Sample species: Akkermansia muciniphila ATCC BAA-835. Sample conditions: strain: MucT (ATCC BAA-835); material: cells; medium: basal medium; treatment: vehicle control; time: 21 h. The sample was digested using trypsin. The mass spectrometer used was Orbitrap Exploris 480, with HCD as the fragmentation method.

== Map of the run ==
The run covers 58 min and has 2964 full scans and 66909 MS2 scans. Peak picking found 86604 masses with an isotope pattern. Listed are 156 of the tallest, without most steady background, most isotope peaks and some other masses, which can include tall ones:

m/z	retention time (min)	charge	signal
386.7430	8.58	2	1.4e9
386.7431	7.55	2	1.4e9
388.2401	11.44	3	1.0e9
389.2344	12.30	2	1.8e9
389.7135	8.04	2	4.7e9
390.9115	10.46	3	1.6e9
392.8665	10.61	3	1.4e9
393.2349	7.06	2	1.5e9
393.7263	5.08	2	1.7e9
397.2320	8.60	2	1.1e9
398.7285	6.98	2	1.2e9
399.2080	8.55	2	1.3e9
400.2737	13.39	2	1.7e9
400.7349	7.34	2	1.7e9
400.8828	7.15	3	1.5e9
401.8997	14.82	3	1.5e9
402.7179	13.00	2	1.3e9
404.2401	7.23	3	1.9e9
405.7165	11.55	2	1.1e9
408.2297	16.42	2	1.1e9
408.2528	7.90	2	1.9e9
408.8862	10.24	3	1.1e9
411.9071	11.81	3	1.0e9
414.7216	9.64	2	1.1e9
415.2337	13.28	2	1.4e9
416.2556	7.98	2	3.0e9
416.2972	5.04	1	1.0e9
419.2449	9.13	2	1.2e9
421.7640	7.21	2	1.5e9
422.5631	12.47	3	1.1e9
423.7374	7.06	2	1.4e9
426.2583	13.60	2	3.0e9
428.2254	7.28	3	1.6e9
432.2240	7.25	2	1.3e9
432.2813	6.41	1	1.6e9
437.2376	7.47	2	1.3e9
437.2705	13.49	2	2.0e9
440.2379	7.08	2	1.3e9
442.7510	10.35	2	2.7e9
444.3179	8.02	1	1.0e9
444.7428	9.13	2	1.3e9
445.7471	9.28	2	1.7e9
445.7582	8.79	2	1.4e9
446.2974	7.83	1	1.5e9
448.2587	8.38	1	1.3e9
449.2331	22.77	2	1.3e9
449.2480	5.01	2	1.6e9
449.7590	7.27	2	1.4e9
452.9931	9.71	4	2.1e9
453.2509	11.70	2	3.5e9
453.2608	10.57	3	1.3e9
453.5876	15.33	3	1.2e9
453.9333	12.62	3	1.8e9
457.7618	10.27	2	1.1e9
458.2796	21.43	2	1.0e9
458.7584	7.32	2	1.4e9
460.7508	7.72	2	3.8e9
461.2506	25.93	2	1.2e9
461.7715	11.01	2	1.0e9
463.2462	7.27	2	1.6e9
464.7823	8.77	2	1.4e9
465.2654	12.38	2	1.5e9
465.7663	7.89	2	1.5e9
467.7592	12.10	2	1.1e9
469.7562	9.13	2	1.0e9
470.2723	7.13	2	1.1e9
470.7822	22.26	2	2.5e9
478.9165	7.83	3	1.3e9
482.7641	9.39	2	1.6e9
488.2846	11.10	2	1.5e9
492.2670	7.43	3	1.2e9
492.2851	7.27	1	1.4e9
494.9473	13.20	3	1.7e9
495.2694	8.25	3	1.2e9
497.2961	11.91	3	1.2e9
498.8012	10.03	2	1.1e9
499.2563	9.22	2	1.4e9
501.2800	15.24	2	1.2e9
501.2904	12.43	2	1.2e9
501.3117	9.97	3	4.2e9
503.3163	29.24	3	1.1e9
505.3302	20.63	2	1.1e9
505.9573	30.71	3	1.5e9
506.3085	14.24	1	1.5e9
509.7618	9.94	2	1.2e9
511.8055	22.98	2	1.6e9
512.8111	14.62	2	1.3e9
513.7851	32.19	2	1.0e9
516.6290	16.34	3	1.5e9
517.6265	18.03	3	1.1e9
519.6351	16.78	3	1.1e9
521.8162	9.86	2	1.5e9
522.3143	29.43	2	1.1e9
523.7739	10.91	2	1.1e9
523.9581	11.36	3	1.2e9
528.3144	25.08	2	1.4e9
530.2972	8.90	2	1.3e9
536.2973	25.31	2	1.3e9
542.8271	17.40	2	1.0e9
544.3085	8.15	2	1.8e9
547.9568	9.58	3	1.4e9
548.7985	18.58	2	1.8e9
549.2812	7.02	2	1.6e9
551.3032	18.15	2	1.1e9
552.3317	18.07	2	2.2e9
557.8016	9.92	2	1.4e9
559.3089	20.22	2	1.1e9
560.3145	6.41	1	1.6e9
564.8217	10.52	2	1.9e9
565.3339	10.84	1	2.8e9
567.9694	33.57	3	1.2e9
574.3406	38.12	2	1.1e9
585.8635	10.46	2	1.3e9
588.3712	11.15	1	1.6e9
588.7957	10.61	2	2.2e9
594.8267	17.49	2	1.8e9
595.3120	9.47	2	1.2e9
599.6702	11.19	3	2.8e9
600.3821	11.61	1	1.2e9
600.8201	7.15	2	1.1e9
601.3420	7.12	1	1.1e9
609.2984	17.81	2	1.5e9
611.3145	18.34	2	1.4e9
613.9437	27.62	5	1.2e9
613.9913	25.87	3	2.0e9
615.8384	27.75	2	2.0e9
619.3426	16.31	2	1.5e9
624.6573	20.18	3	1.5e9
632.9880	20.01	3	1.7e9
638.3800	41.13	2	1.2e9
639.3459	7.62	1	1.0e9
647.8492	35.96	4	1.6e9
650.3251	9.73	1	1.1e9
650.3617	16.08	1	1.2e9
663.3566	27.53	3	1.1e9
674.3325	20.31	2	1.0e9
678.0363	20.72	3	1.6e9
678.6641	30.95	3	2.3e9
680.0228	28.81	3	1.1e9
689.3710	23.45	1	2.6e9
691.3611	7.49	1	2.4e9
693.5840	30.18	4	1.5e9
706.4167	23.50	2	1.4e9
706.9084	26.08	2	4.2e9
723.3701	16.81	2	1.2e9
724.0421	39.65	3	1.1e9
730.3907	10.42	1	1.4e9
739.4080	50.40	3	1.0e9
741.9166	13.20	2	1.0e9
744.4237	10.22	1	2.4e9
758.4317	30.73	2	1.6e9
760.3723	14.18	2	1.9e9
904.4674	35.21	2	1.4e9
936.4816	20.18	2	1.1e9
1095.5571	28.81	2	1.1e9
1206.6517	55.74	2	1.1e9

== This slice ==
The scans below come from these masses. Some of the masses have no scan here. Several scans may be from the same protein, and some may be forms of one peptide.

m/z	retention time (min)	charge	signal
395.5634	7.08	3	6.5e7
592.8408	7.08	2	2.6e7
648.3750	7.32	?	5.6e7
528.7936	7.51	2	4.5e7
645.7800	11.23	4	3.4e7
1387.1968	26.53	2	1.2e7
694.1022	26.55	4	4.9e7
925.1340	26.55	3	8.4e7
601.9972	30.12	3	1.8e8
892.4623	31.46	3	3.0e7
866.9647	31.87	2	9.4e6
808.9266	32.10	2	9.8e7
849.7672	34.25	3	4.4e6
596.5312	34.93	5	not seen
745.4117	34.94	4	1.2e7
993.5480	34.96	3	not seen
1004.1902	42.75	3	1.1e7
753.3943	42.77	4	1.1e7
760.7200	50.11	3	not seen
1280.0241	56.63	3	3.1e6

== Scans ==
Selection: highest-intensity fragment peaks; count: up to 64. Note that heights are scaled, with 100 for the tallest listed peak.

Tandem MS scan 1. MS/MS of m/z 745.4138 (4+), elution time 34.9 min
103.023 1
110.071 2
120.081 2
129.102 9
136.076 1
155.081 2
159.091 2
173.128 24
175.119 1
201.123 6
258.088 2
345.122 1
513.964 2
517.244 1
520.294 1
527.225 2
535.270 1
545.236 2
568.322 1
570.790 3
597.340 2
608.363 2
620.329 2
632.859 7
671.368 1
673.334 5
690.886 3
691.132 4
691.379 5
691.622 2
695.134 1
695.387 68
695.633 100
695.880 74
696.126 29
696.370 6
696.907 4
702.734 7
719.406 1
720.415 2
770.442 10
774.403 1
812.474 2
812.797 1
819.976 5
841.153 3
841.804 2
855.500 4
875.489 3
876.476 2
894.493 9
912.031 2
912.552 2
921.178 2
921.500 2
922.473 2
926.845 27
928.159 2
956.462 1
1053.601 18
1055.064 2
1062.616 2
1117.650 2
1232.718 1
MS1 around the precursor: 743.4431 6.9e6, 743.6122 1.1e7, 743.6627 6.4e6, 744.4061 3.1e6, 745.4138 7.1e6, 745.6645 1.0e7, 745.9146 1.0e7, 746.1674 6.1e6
Shortlist:
* SLPGCSSLKPGELAVFKANLERLPAPAGR	secure, 99%
Source protein: L-fucose transporter (Amuc_1833, B2UN40)
Annotation: y27++++ 13C (695.63); y27++++ 13C2 (695.88); y27++++ (695.39); y27++++ 13C3 (696.13); y27+++ (926.85); a2 (173.13); y20++ (1053.60); y14++ (770.44); y26+++ (894.49); y20+++ (702.73); y12++ (632.86); b2 (201.12); y15++ (819.98); y13++ (696.91); y16++ (855.50); y24+++ (841.15); y25+++ (875.49); y21++ (1117.65); b6 (545.24); imm. F (120.08); b6-H2O (527.23); y10-NH3 (1062.62); y11++ (597.34); y17+++ (608.36); y14+++ (513.96); y17++ (912.03); y6 (568.32); internal PGCS (345.12); a6 (517.24); y1 (175.12)

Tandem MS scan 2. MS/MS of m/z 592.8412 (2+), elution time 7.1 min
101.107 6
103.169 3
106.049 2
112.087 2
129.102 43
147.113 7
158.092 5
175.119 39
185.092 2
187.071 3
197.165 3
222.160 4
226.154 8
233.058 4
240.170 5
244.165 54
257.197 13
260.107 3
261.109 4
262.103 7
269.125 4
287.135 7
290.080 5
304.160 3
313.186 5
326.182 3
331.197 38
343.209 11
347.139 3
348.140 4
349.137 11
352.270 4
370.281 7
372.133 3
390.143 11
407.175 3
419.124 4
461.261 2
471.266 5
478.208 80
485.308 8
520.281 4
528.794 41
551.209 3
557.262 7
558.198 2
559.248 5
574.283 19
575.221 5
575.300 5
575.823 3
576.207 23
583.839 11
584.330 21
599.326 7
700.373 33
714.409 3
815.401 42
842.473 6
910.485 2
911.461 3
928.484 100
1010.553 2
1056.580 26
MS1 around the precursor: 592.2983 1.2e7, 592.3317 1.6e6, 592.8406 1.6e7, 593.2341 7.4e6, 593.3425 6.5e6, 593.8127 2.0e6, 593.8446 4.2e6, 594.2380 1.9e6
Shortlist:
* KKLDTQQPAR	secure, 99%
Source protein: NADH-quinone oxidoreductase subunit B (nuoB, B2UPT6)
Annotation: y8 (928.48); y7 (815.40); y9++ (528.79); y1 (175.12); y6 (700.37); y9 (1056.58); precursor-NH3++ (584.33); b2 (257.20); y3 (343.21); precursor-H2O++ (583.84); b4 (485.31); b3 (370.28); y5 (599.33); b7 (842.47); a1 (101.11); y4 (471.27); y1-NH3 (158.09); b2-NH3 (240.17); y9-NH3++ (520.28); b3-H2O (352.27); y3-NH3 (326.18); b6 (714.41); y8-NH3 (911.46); imm. R-NH3 (112.09); b8-H2O++ (461.26); b9 (1010.55)

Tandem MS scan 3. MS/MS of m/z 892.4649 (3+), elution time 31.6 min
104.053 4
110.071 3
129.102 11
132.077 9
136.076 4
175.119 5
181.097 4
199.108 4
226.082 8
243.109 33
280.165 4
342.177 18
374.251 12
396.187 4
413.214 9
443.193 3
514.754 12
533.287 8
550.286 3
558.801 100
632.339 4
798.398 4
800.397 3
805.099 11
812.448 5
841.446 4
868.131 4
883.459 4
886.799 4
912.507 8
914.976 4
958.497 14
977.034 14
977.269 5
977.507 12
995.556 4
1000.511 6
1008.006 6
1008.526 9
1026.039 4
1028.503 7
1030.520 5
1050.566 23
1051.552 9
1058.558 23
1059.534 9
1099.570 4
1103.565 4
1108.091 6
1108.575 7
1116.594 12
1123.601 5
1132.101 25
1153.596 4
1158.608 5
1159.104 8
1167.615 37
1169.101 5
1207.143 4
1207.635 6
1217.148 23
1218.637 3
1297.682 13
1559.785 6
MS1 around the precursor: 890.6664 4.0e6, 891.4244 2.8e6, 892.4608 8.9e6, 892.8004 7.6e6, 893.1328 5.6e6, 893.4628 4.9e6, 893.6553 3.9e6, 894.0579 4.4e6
Shortlist:
* NQVAYFESINRPLIAQAEAADARK	probable, 90%
Source protein: L-fucose transporter (Amuc_1833, B2UN40)
Annotation: y21++ (1167.62); b2 (243.11); y20++ (1132.10); y22++ (1217.15); y19++ (1050.57); b3 (342.18); y18++ (977.03); b17++ (958.50); y3 (374.25); y1-H2O (129.10); b4 (413.21); y21-NH3++ (1159.10); y17++ (912.51); b2-NH3 (226.08); y21-H2O++ (1158.61); y10 (1030.52); y15++ (812.45); imm. Y (136.08); precursor-NH3+++ (886.80); b4-NH3 (396.19)

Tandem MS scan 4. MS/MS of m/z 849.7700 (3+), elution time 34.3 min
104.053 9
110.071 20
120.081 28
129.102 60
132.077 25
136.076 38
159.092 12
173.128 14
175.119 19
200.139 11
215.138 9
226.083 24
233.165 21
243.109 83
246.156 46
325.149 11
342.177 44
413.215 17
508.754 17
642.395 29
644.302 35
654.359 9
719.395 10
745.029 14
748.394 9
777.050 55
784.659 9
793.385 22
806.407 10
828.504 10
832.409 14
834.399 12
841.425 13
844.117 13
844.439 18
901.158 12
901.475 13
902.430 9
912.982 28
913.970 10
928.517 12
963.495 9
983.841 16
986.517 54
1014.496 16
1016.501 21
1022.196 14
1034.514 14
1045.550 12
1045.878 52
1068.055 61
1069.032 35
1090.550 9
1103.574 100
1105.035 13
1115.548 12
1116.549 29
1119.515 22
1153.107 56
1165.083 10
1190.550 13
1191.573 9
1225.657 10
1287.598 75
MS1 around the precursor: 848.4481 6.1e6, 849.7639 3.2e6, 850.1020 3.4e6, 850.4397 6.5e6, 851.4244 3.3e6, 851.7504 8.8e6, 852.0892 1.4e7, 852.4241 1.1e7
Relative to scan 3, the neutral mass is about 128.08 Da lighter. Shared peaks include that scan's b2, b3 and b4. Shifted by that mass, divided by the ion's charge: scan 3's y10 to 902.43 (y9 here), y15++ to 748.39 (y14++ here), y18++ to 912.98 (y17++ here), y19++ to 986.52 (y18++ here), y20++ to 1068.06 (y19++ here).
Shortlist:
* NQVAYFESINRPLIAQAEAADAR	probable, 90%
Source protein: L-fucose transporter (Amuc_1833, B2UN40)
Annotation: y20++ (1103.57); b2 (243.11); y19++ (1068.06); y21++ (1153.11); y18++ (986.52); y2 (246.16); b3 (342.18); imm. Y (136.08); imm. F (120.08); y17++ (912.98); b2-NH3 (226.08); y1 (175.12); b4 (413.22); b3-NH3 (325.15); b16-H2O++ (913.97); y12 (1225.66); y9 (902.43); y14++ (748.39)

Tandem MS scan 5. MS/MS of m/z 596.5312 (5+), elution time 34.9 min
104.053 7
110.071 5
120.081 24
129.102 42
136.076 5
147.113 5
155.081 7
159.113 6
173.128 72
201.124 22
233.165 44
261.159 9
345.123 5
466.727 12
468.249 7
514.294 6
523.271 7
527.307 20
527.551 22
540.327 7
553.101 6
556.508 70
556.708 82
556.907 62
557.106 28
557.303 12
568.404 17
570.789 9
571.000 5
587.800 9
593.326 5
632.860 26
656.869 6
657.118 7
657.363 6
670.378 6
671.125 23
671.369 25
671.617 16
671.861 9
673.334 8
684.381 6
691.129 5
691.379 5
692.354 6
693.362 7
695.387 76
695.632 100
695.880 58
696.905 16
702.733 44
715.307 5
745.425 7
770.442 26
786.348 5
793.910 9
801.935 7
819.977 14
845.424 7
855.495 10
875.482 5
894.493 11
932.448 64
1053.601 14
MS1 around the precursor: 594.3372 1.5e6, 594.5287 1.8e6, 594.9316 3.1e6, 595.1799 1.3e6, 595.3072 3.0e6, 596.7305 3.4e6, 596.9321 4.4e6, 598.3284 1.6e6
The same neutral mass as scan 1, at another charge and at about the same time. The peaks in common include scan 1's y13++, y14++, y15++, y16++, y20++, y20+++, y25+++ and y26+++.
Shortlist:
* SLPGCSSLKPGELAVFKANLERLPAPAGR	probable, 90%
Source protein: L-fucose transporter (Amuc_1833, B2UN40)
Annotation: y27^5 13C (556.71); a2 (173.13); y27^5 (556.51); y27^5 13C2 (556.91); y20+++ (702.73); y27^5 13C3 (557.11); y14++ (770.44); y12++ (632.86); imm. F (120.08); b2 (201.12); y13++ (696.91); y20++ (1053.60); y15++ (819.98); y26+++ (894.49); y16++ (855.50); b16++ (793.91); y10++ (540.33); y21+++ (745.43); internal PGELA (468.25); y19+++ (670.38); y25+++ (875.48); internal PGCS (345.12)

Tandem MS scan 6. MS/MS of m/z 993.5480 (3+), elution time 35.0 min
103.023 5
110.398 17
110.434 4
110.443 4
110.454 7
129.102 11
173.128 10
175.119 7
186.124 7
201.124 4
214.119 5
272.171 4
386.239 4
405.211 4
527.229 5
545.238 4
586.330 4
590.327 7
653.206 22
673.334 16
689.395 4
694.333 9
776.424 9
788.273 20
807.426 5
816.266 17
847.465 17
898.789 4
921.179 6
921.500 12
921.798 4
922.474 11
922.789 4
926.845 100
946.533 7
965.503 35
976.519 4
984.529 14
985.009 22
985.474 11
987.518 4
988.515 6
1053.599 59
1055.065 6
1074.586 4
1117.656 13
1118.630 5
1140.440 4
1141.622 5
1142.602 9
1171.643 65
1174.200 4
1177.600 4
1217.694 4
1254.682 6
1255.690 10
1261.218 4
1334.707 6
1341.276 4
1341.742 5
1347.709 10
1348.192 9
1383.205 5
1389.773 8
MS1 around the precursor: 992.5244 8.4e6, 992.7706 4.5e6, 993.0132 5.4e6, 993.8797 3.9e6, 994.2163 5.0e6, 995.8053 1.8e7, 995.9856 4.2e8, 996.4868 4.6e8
The same neutral mass as scan 1, in a different charge state and at about the same time. Shared peaks include scan 1's b2, b6, y1, y20++, y21++ and y27+++.
Shortlist:
* SLPGCSSLKPGELAVFKANLERLPAPAGR	probable, 90%
Source protein: L-fucose transporter (Amuc_1833, B2UN40)
Annotation: y27+++ (926.85); y20++ (1053.60); y21++ (1117.66); a2 (173.13); y27++ (1389.77); y1 (175.12); b24++ (1254.68); b6-H2O (527.23); y24++ (1261.22); y22++ (1174.20); b6 (545.24); y23++ (1217.69); b2 (201.12)

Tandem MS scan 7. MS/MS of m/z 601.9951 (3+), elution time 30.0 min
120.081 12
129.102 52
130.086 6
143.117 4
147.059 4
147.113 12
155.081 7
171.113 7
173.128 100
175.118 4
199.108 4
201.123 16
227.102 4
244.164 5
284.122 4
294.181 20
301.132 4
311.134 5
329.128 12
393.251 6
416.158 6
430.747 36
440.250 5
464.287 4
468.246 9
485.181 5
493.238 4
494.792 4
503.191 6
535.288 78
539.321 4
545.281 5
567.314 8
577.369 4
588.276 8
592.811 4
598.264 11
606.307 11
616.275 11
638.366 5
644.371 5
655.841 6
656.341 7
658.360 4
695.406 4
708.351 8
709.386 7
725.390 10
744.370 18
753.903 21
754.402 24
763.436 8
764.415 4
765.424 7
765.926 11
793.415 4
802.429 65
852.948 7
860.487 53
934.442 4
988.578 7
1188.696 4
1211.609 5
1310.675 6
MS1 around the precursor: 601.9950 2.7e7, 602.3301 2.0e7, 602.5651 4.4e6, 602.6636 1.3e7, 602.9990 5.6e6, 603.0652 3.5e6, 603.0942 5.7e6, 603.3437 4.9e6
Compared with scan 6, this peptide measures about 1174.66 Da lighter. The peaks in common include scan 6's b2. Moved by the same mass, divided by the ion's charge: that scan's y27++ to 802.43 (y15++ here), y27+++ to 535.29 (y15+++ here).
Shortlist:
* SLPGC[Propionamide]SSLKPGELAVFK	probable, 90%
Source protein: L-fucose transporter (Amuc_1833, B2UN40)
Annotation: a2 (173.13); y15+++ (535.29); y15++ (802.43); y8 (860.49); y1-H2O (129.10); y8++ (430.75); y14++ 13C (754.40); y14++ (753.90); y2 (294.18); b2 (201.12); y1 (147.11); imm. F (120.08); internal PGC[Propionamide] (329.13); b6-H2O (598.26); b6 (616.28); y13++ (725.39); internal PGELA (468.25); y7 (763.44); a6 (588.28); internal PGELAV (567.31); internal PG (155.08); y9 (988.58); internal AV (171.11); y1-NH3 (130.09); internal PGC[Propionamide]S (416.16); y3 (393.25); internal PGC[Propionamide]SS (503.19); y12++ (638.37); internal AV-CO (143.12); y4 (464.29); y9++ (494.79); y11 (1188.70); internal PGE (284.12); y5 (577.37); y15-H2O++ (793.42)

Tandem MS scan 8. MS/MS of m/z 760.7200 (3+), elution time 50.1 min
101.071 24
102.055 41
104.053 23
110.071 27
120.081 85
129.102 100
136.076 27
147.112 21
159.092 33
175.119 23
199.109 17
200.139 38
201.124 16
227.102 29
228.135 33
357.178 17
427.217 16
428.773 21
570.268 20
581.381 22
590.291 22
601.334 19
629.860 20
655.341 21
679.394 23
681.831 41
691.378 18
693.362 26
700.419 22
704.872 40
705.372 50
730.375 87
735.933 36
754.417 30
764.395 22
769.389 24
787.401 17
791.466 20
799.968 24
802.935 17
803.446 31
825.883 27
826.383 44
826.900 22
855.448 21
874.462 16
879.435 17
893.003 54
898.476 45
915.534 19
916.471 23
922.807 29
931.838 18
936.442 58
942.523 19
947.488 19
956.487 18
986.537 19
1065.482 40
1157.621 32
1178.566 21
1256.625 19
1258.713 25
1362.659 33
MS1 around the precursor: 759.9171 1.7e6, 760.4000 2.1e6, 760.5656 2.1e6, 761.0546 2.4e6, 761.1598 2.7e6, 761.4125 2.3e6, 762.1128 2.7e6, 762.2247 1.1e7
Shortlist:
* NLETFLSLPSLEGDAFEQAAK	secure, 99%
Source protein: L-fucose transporter (Amuc_1833, B2UN40)
Annotation: y1-H2O (129.10); imm. F (120.08); y9 (936.44); y13++ (681.83); imm. E (102.06); y10 (1065.48); a2 (200.14); b2 (228.14); y13 (1362.66); y6 (693.36); imm. Q (101.07); y7 (764.40); y1 (147.11); y11 (1178.57); y8 (879.44); b7-H2O (787.40); b3 (357.18); y2-NH3 (201.12); internal PSLE (427.22)

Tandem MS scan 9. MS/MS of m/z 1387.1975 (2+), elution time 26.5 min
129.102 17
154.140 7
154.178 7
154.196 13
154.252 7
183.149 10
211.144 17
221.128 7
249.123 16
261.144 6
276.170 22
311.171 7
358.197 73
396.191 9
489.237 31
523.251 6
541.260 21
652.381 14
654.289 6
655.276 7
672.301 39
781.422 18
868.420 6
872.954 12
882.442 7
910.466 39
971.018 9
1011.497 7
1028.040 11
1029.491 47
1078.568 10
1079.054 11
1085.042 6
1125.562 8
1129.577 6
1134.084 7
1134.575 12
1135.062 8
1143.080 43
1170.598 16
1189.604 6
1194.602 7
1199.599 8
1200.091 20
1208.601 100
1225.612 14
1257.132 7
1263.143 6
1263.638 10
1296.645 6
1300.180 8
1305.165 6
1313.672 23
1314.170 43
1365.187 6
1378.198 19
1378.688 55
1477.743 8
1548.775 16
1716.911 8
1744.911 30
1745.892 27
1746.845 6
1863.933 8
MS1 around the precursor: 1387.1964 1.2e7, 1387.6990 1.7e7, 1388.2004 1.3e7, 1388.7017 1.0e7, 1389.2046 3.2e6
Shortlist:
* TFFKKEEPREANAPVPVNTEMPLE	secure, 99%
Source protein: NADH-quinone oxidoreductase subunit B (nuoB, B2UPT6)
Annotation: b21++ (1208.60); y3 (358.20); precursor-NH3++ (1378.69); y9 (1029.49); b20++ (1143.08); b23++ 13C (1314.17); internal PVNTEM (672.30); b7 (910.47); y4 (489.24); b15 (1744.91); b23++ (1313.67); internal FK (276.17); internal PVNTE (541.26); b21-NH3++ (1200.09); precursor-H2O++ (1378.20); b6 (781.42); internal PL (211.14); b13 (1548.78); b2 (249.12); b5 (652.38); y11 (1225.61); b20-NH3++ (1134.58); b15++ (872.95); b18++ (1028.04); internal PL-CO (183.15); y22++ 13C (1263.64); b19++ (1078.57); b17++ (971.02); b3 (396.19); y17 (1863.93); b12 (1477.74); y20++ (1125.56); a15 (1716.91); b21-H2O++ (1199.60); b22++ (1257.13); internal PVN (311.17); a2 (221.13); b20-H2O++ (1134.08); y2 (261.14); y22++ (1263.14); y12 (1296.65); b23-NH3++ (1305.17); y21++ (1189.60)

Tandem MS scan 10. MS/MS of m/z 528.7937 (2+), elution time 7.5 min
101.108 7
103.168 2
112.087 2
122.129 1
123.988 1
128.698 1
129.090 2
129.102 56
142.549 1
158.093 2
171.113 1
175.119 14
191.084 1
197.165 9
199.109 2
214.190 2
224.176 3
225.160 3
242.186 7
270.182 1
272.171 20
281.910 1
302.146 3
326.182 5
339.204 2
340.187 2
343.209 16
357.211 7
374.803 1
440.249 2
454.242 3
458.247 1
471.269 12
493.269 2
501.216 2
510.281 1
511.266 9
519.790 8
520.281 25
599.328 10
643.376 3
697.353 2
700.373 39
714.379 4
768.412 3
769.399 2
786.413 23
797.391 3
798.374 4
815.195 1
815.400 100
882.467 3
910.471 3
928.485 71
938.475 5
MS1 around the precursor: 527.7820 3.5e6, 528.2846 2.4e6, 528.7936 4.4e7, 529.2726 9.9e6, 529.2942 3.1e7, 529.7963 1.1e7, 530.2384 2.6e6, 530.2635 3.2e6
Compared with scan 2, this peptide measures about 128.10 Da lighter. The peaks in common include scan 2's y1, y3, y4, y5, y6, y7 and y8. Shifted by that mass: that scan's b3 to 242.19 (b2 here), b4 to 357.21 (b3 here), b7 to 714.38 (b6 here), b9 to 882.47 (b8 here).
Shortlist:
* KLDTQQPAR	secure, 99%
Source protein: NADH-quinone oxidoreductase subunit B (nuoB, B2UPT6)
Annotation: y7 (815.40); y8 (928.49); y6 (700.37); precursor-NH3++ (520.28); y3 (343.21); y1 (175.12); y4 (471.27); y5 (599.33); precursor-H2O++ (519.79); a1 (101.11); b2 (242.19); b3 (357.21); y3-NH3 (326.18); b6 (714.38); y7-NH3 (798.37); y8-H2O (910.47); b2-NH3 (225.16); y7-H2O (797.39); b2-H2O (224.18); b8 (882.47); y4-NH3 (454.24); y1-NH3 (158.09); b3-NH3 (340.19); a2 (214.19); b3-H2O (339.20); b6-NH3 (697.35); imm. R-NH3 (112.09); b4-H2O (440.25)

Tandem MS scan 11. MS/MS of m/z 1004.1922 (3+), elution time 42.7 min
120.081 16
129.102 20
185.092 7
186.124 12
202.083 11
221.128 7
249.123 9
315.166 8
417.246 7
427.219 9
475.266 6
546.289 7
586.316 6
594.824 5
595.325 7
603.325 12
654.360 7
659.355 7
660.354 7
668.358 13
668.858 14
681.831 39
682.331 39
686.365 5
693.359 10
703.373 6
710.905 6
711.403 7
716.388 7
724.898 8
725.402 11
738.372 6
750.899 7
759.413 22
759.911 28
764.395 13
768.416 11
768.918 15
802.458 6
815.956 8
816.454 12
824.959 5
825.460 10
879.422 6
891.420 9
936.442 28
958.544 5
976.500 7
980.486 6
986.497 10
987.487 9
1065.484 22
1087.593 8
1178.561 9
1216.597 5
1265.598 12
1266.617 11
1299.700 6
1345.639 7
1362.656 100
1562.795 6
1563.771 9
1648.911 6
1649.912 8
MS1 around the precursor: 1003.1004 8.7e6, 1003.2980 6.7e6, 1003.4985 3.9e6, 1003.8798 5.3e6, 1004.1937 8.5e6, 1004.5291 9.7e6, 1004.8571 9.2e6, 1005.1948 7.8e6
Compared with scan 8, the neutral mass is about 730.42 Da heavier. The peaks in common include scan 8's y6, y7, y8, y9, y10, y11, y13 and y13++. Shifted by that mass: scan 8's b2 to 958.54 (b9 here), b3 to 1087.59 (b10 here).
Shortlist:
* AAGKFQKNLETFLSLPSLEGDAFEQAAK	secure, 99%
Source protein: L-fucose transporter (Amuc_1833, B2UN40)
Annotation: y13 (1362.66); y13++ 13C (682.33); y13++ (681.83); b14-H2O++ 13C (759.91); y9 (936.44); y10 (1065.48); b14-H2O++ (759.41); y1-H2O (129.10); imm. F (120.08); b14++ 13C (768.92); b12++ 13C (668.86); y7 (764.40); b12++ (668.36); b6 (603.33); b15-H2O++ 13C (816.45); y12 (1265.60); internal GK (186.12); b14++ (768.42); b13++ 13C (725.40); y6 (693.36); b15++ 13C (825.46); internal PSLE (427.22); internal TF (249.12); y11 (1178.56); b15 13C (1649.91); b13++ (724.90); b10 (1087.59); b15-H2O++ (815.96); internal PS (185.09); y5 (546.29); y13-NH3 (1345.64); b12-H2O++ (659.36); internal TF-CO (221.13); b13-NH3++ (716.39); b11++ 13C (595.33); y4 (417.25); b15 (1648.91); y14++ (738.37); b5 (475.27); b11-NH3++ (586.32); y8 (879.42); b15++ (824.96); b11++ (594.82); b9 (958.54)

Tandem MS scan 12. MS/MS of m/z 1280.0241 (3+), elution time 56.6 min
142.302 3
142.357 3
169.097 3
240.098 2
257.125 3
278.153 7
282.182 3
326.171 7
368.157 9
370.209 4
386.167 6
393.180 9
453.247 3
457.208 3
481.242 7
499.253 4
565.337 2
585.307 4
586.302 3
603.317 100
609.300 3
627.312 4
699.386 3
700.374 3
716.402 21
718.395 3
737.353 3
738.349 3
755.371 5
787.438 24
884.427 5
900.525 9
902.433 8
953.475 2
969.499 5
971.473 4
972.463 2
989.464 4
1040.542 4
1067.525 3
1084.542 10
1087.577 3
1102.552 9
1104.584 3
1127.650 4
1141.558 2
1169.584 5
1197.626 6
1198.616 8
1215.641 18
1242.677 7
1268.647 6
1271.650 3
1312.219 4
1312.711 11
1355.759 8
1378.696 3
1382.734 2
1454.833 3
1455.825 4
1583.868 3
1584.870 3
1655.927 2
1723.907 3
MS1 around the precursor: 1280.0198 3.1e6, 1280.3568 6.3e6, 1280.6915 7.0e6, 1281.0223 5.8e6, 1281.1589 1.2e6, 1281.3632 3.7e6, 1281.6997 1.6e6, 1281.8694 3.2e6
Shortlist:
* EQQIQQFSLIPALSTLSGNQAEVLDNLIALPLDMK	probable, 90%
Source protein: L-fucose transporter (Amuc_1833, B2UN40)
Annotation: y5 (603.32); y7 (787.44); y6 (716.40); b10 (1215.64); y25++ 13C (1312.71); b9-H2O (1084.54); y8 (900.53); y3 (393.18); b9 (1102.55); b3-H2O (368.16); b7 (902.43); y12 (1355.76); b10-NH3 (1198.62); y11 (1242.68); internal PLD (326.17); y2 (278.15); b4-H2O (481.24); b3 (386.17); b10-H2O (1197.63); b6 (755.37); b7-H2O (884.43); b4 (499.25); y10 (1127.65); internal QQI (370.21); y25++ (1312.22); b8 (989.46); b5 (627.31); y5-H2O (585.31); y13 13C (1455.83); b6-NH3 (738.35); internal IPA (282.18); b6-H2O (737.35); y13 (1454.83); b5-H2O (609.30); internal QQ (257.13); internal PA (169.10); b2-H2O (240.10)

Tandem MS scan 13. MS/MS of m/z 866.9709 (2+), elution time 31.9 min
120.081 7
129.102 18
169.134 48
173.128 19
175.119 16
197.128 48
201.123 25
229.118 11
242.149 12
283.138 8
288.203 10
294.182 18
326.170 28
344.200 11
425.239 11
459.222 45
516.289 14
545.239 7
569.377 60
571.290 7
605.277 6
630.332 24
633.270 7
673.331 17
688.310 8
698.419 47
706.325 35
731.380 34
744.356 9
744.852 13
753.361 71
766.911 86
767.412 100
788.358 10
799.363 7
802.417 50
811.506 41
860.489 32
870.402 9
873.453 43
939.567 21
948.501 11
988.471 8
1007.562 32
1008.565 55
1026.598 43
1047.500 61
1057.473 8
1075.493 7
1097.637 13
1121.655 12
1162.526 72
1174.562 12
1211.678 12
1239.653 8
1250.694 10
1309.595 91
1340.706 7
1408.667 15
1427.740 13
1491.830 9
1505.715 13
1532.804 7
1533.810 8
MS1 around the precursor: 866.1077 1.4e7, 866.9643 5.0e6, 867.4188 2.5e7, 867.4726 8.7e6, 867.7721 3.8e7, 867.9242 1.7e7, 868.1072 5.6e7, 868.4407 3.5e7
Against scan 7, the neutral mass is about 71.04 Da lighter. Shared peaks include that scan's b2, y2 and y8. Shifted by that mass, divided by the ion's charge: scan 7's b6 to 545.24, y15++ to 766.91.
Shortlist:
* SLPGCSSLKPGELAVFK	probable, 90%
Source protein: L-fucose transporter (Amuc_1833, B2UN40)
Annotation: y15++ 13C (767.41); y15++ (766.91); b9 (873.45); y8 (860.49); b2 (201.12); a2 (173.13); y1-H2O (129.10); y2 (294.18); y15 13C (1533.81); b6 (545.24); y15 (1532.80); imm. F (120.08)

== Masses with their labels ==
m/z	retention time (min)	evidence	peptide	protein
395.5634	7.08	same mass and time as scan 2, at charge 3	KKLDTQQPAR	nuoB
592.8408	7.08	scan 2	KKLDTQQPAR	nuoB
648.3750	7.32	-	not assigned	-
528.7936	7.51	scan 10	KLDTQQPAR	nuoB
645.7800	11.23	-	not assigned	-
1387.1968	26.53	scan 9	TFFKKEEPREANAPVPVNTEMPLE	nuoB
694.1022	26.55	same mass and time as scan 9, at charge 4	TFFKKEEPREANAPVPVNTEMPLE	nuoB
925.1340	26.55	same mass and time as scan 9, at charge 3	TFFKKEEPREANAPVPVNTEMPLE	nuoB
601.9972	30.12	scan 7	SLPGC[Propionamide]SSLKPGELAVFK	L-fucose transporter (B2UN40)
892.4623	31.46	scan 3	NQVAYFESINRPLIAQAEAADARK	L-fucose transporter (B2UN40)
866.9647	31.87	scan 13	SLPGCSSLKPGELAVFK	L-fucose transporter (B2UN40)
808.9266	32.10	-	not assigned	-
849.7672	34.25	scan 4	NQVAYFESINRPLIAQAEAADAR	L-fucose transporter (B2UN40)
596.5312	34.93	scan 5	SLPGCSSLKPGELAVFKANLERLPAPAGR	L-fucose transporter (B2UN40)
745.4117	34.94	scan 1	SLPGCSSLKPGELAVFKANLERLPAPAGR	L-fucose transporter (B2UN40)
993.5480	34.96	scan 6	SLPGCSSLKPGELAVFKANLERLPAPAGR	L-fucose transporter (B2UN40)
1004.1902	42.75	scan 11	AAGKFQKNLETFLSLPSLEGDAFEQAAK	L-fucose transporter (B2UN40)
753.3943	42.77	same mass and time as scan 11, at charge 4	AAGKFQKNLETFLSLPSLEGDAFEQAAK	L-fucose transporter (B2UN40)
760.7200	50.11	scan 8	NLETFLSLPSLEGDAFEQAAK	L-fucose transporter (B2UN40)
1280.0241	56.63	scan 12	EQQIQQFSLIPALSTLSGNQAEVLDNLIALPLDMK	L-fucose transporter (B2UN40)

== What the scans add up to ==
- Scans 1, 3, 4, 5, 6, 7, 8, 11, 12 and 13: 7 peptides of L-fucose transporter (Amuc_1833, B2UN40). These scans cover residues 453-476 and 502-593 of its 644 residues.
- Scans 2, 9 and 10: 3 peptides of NADH-quinone oxidoreductase subunit B (nuoB, B2UPT6). These scans cover residues 160-193 of its 193 residues.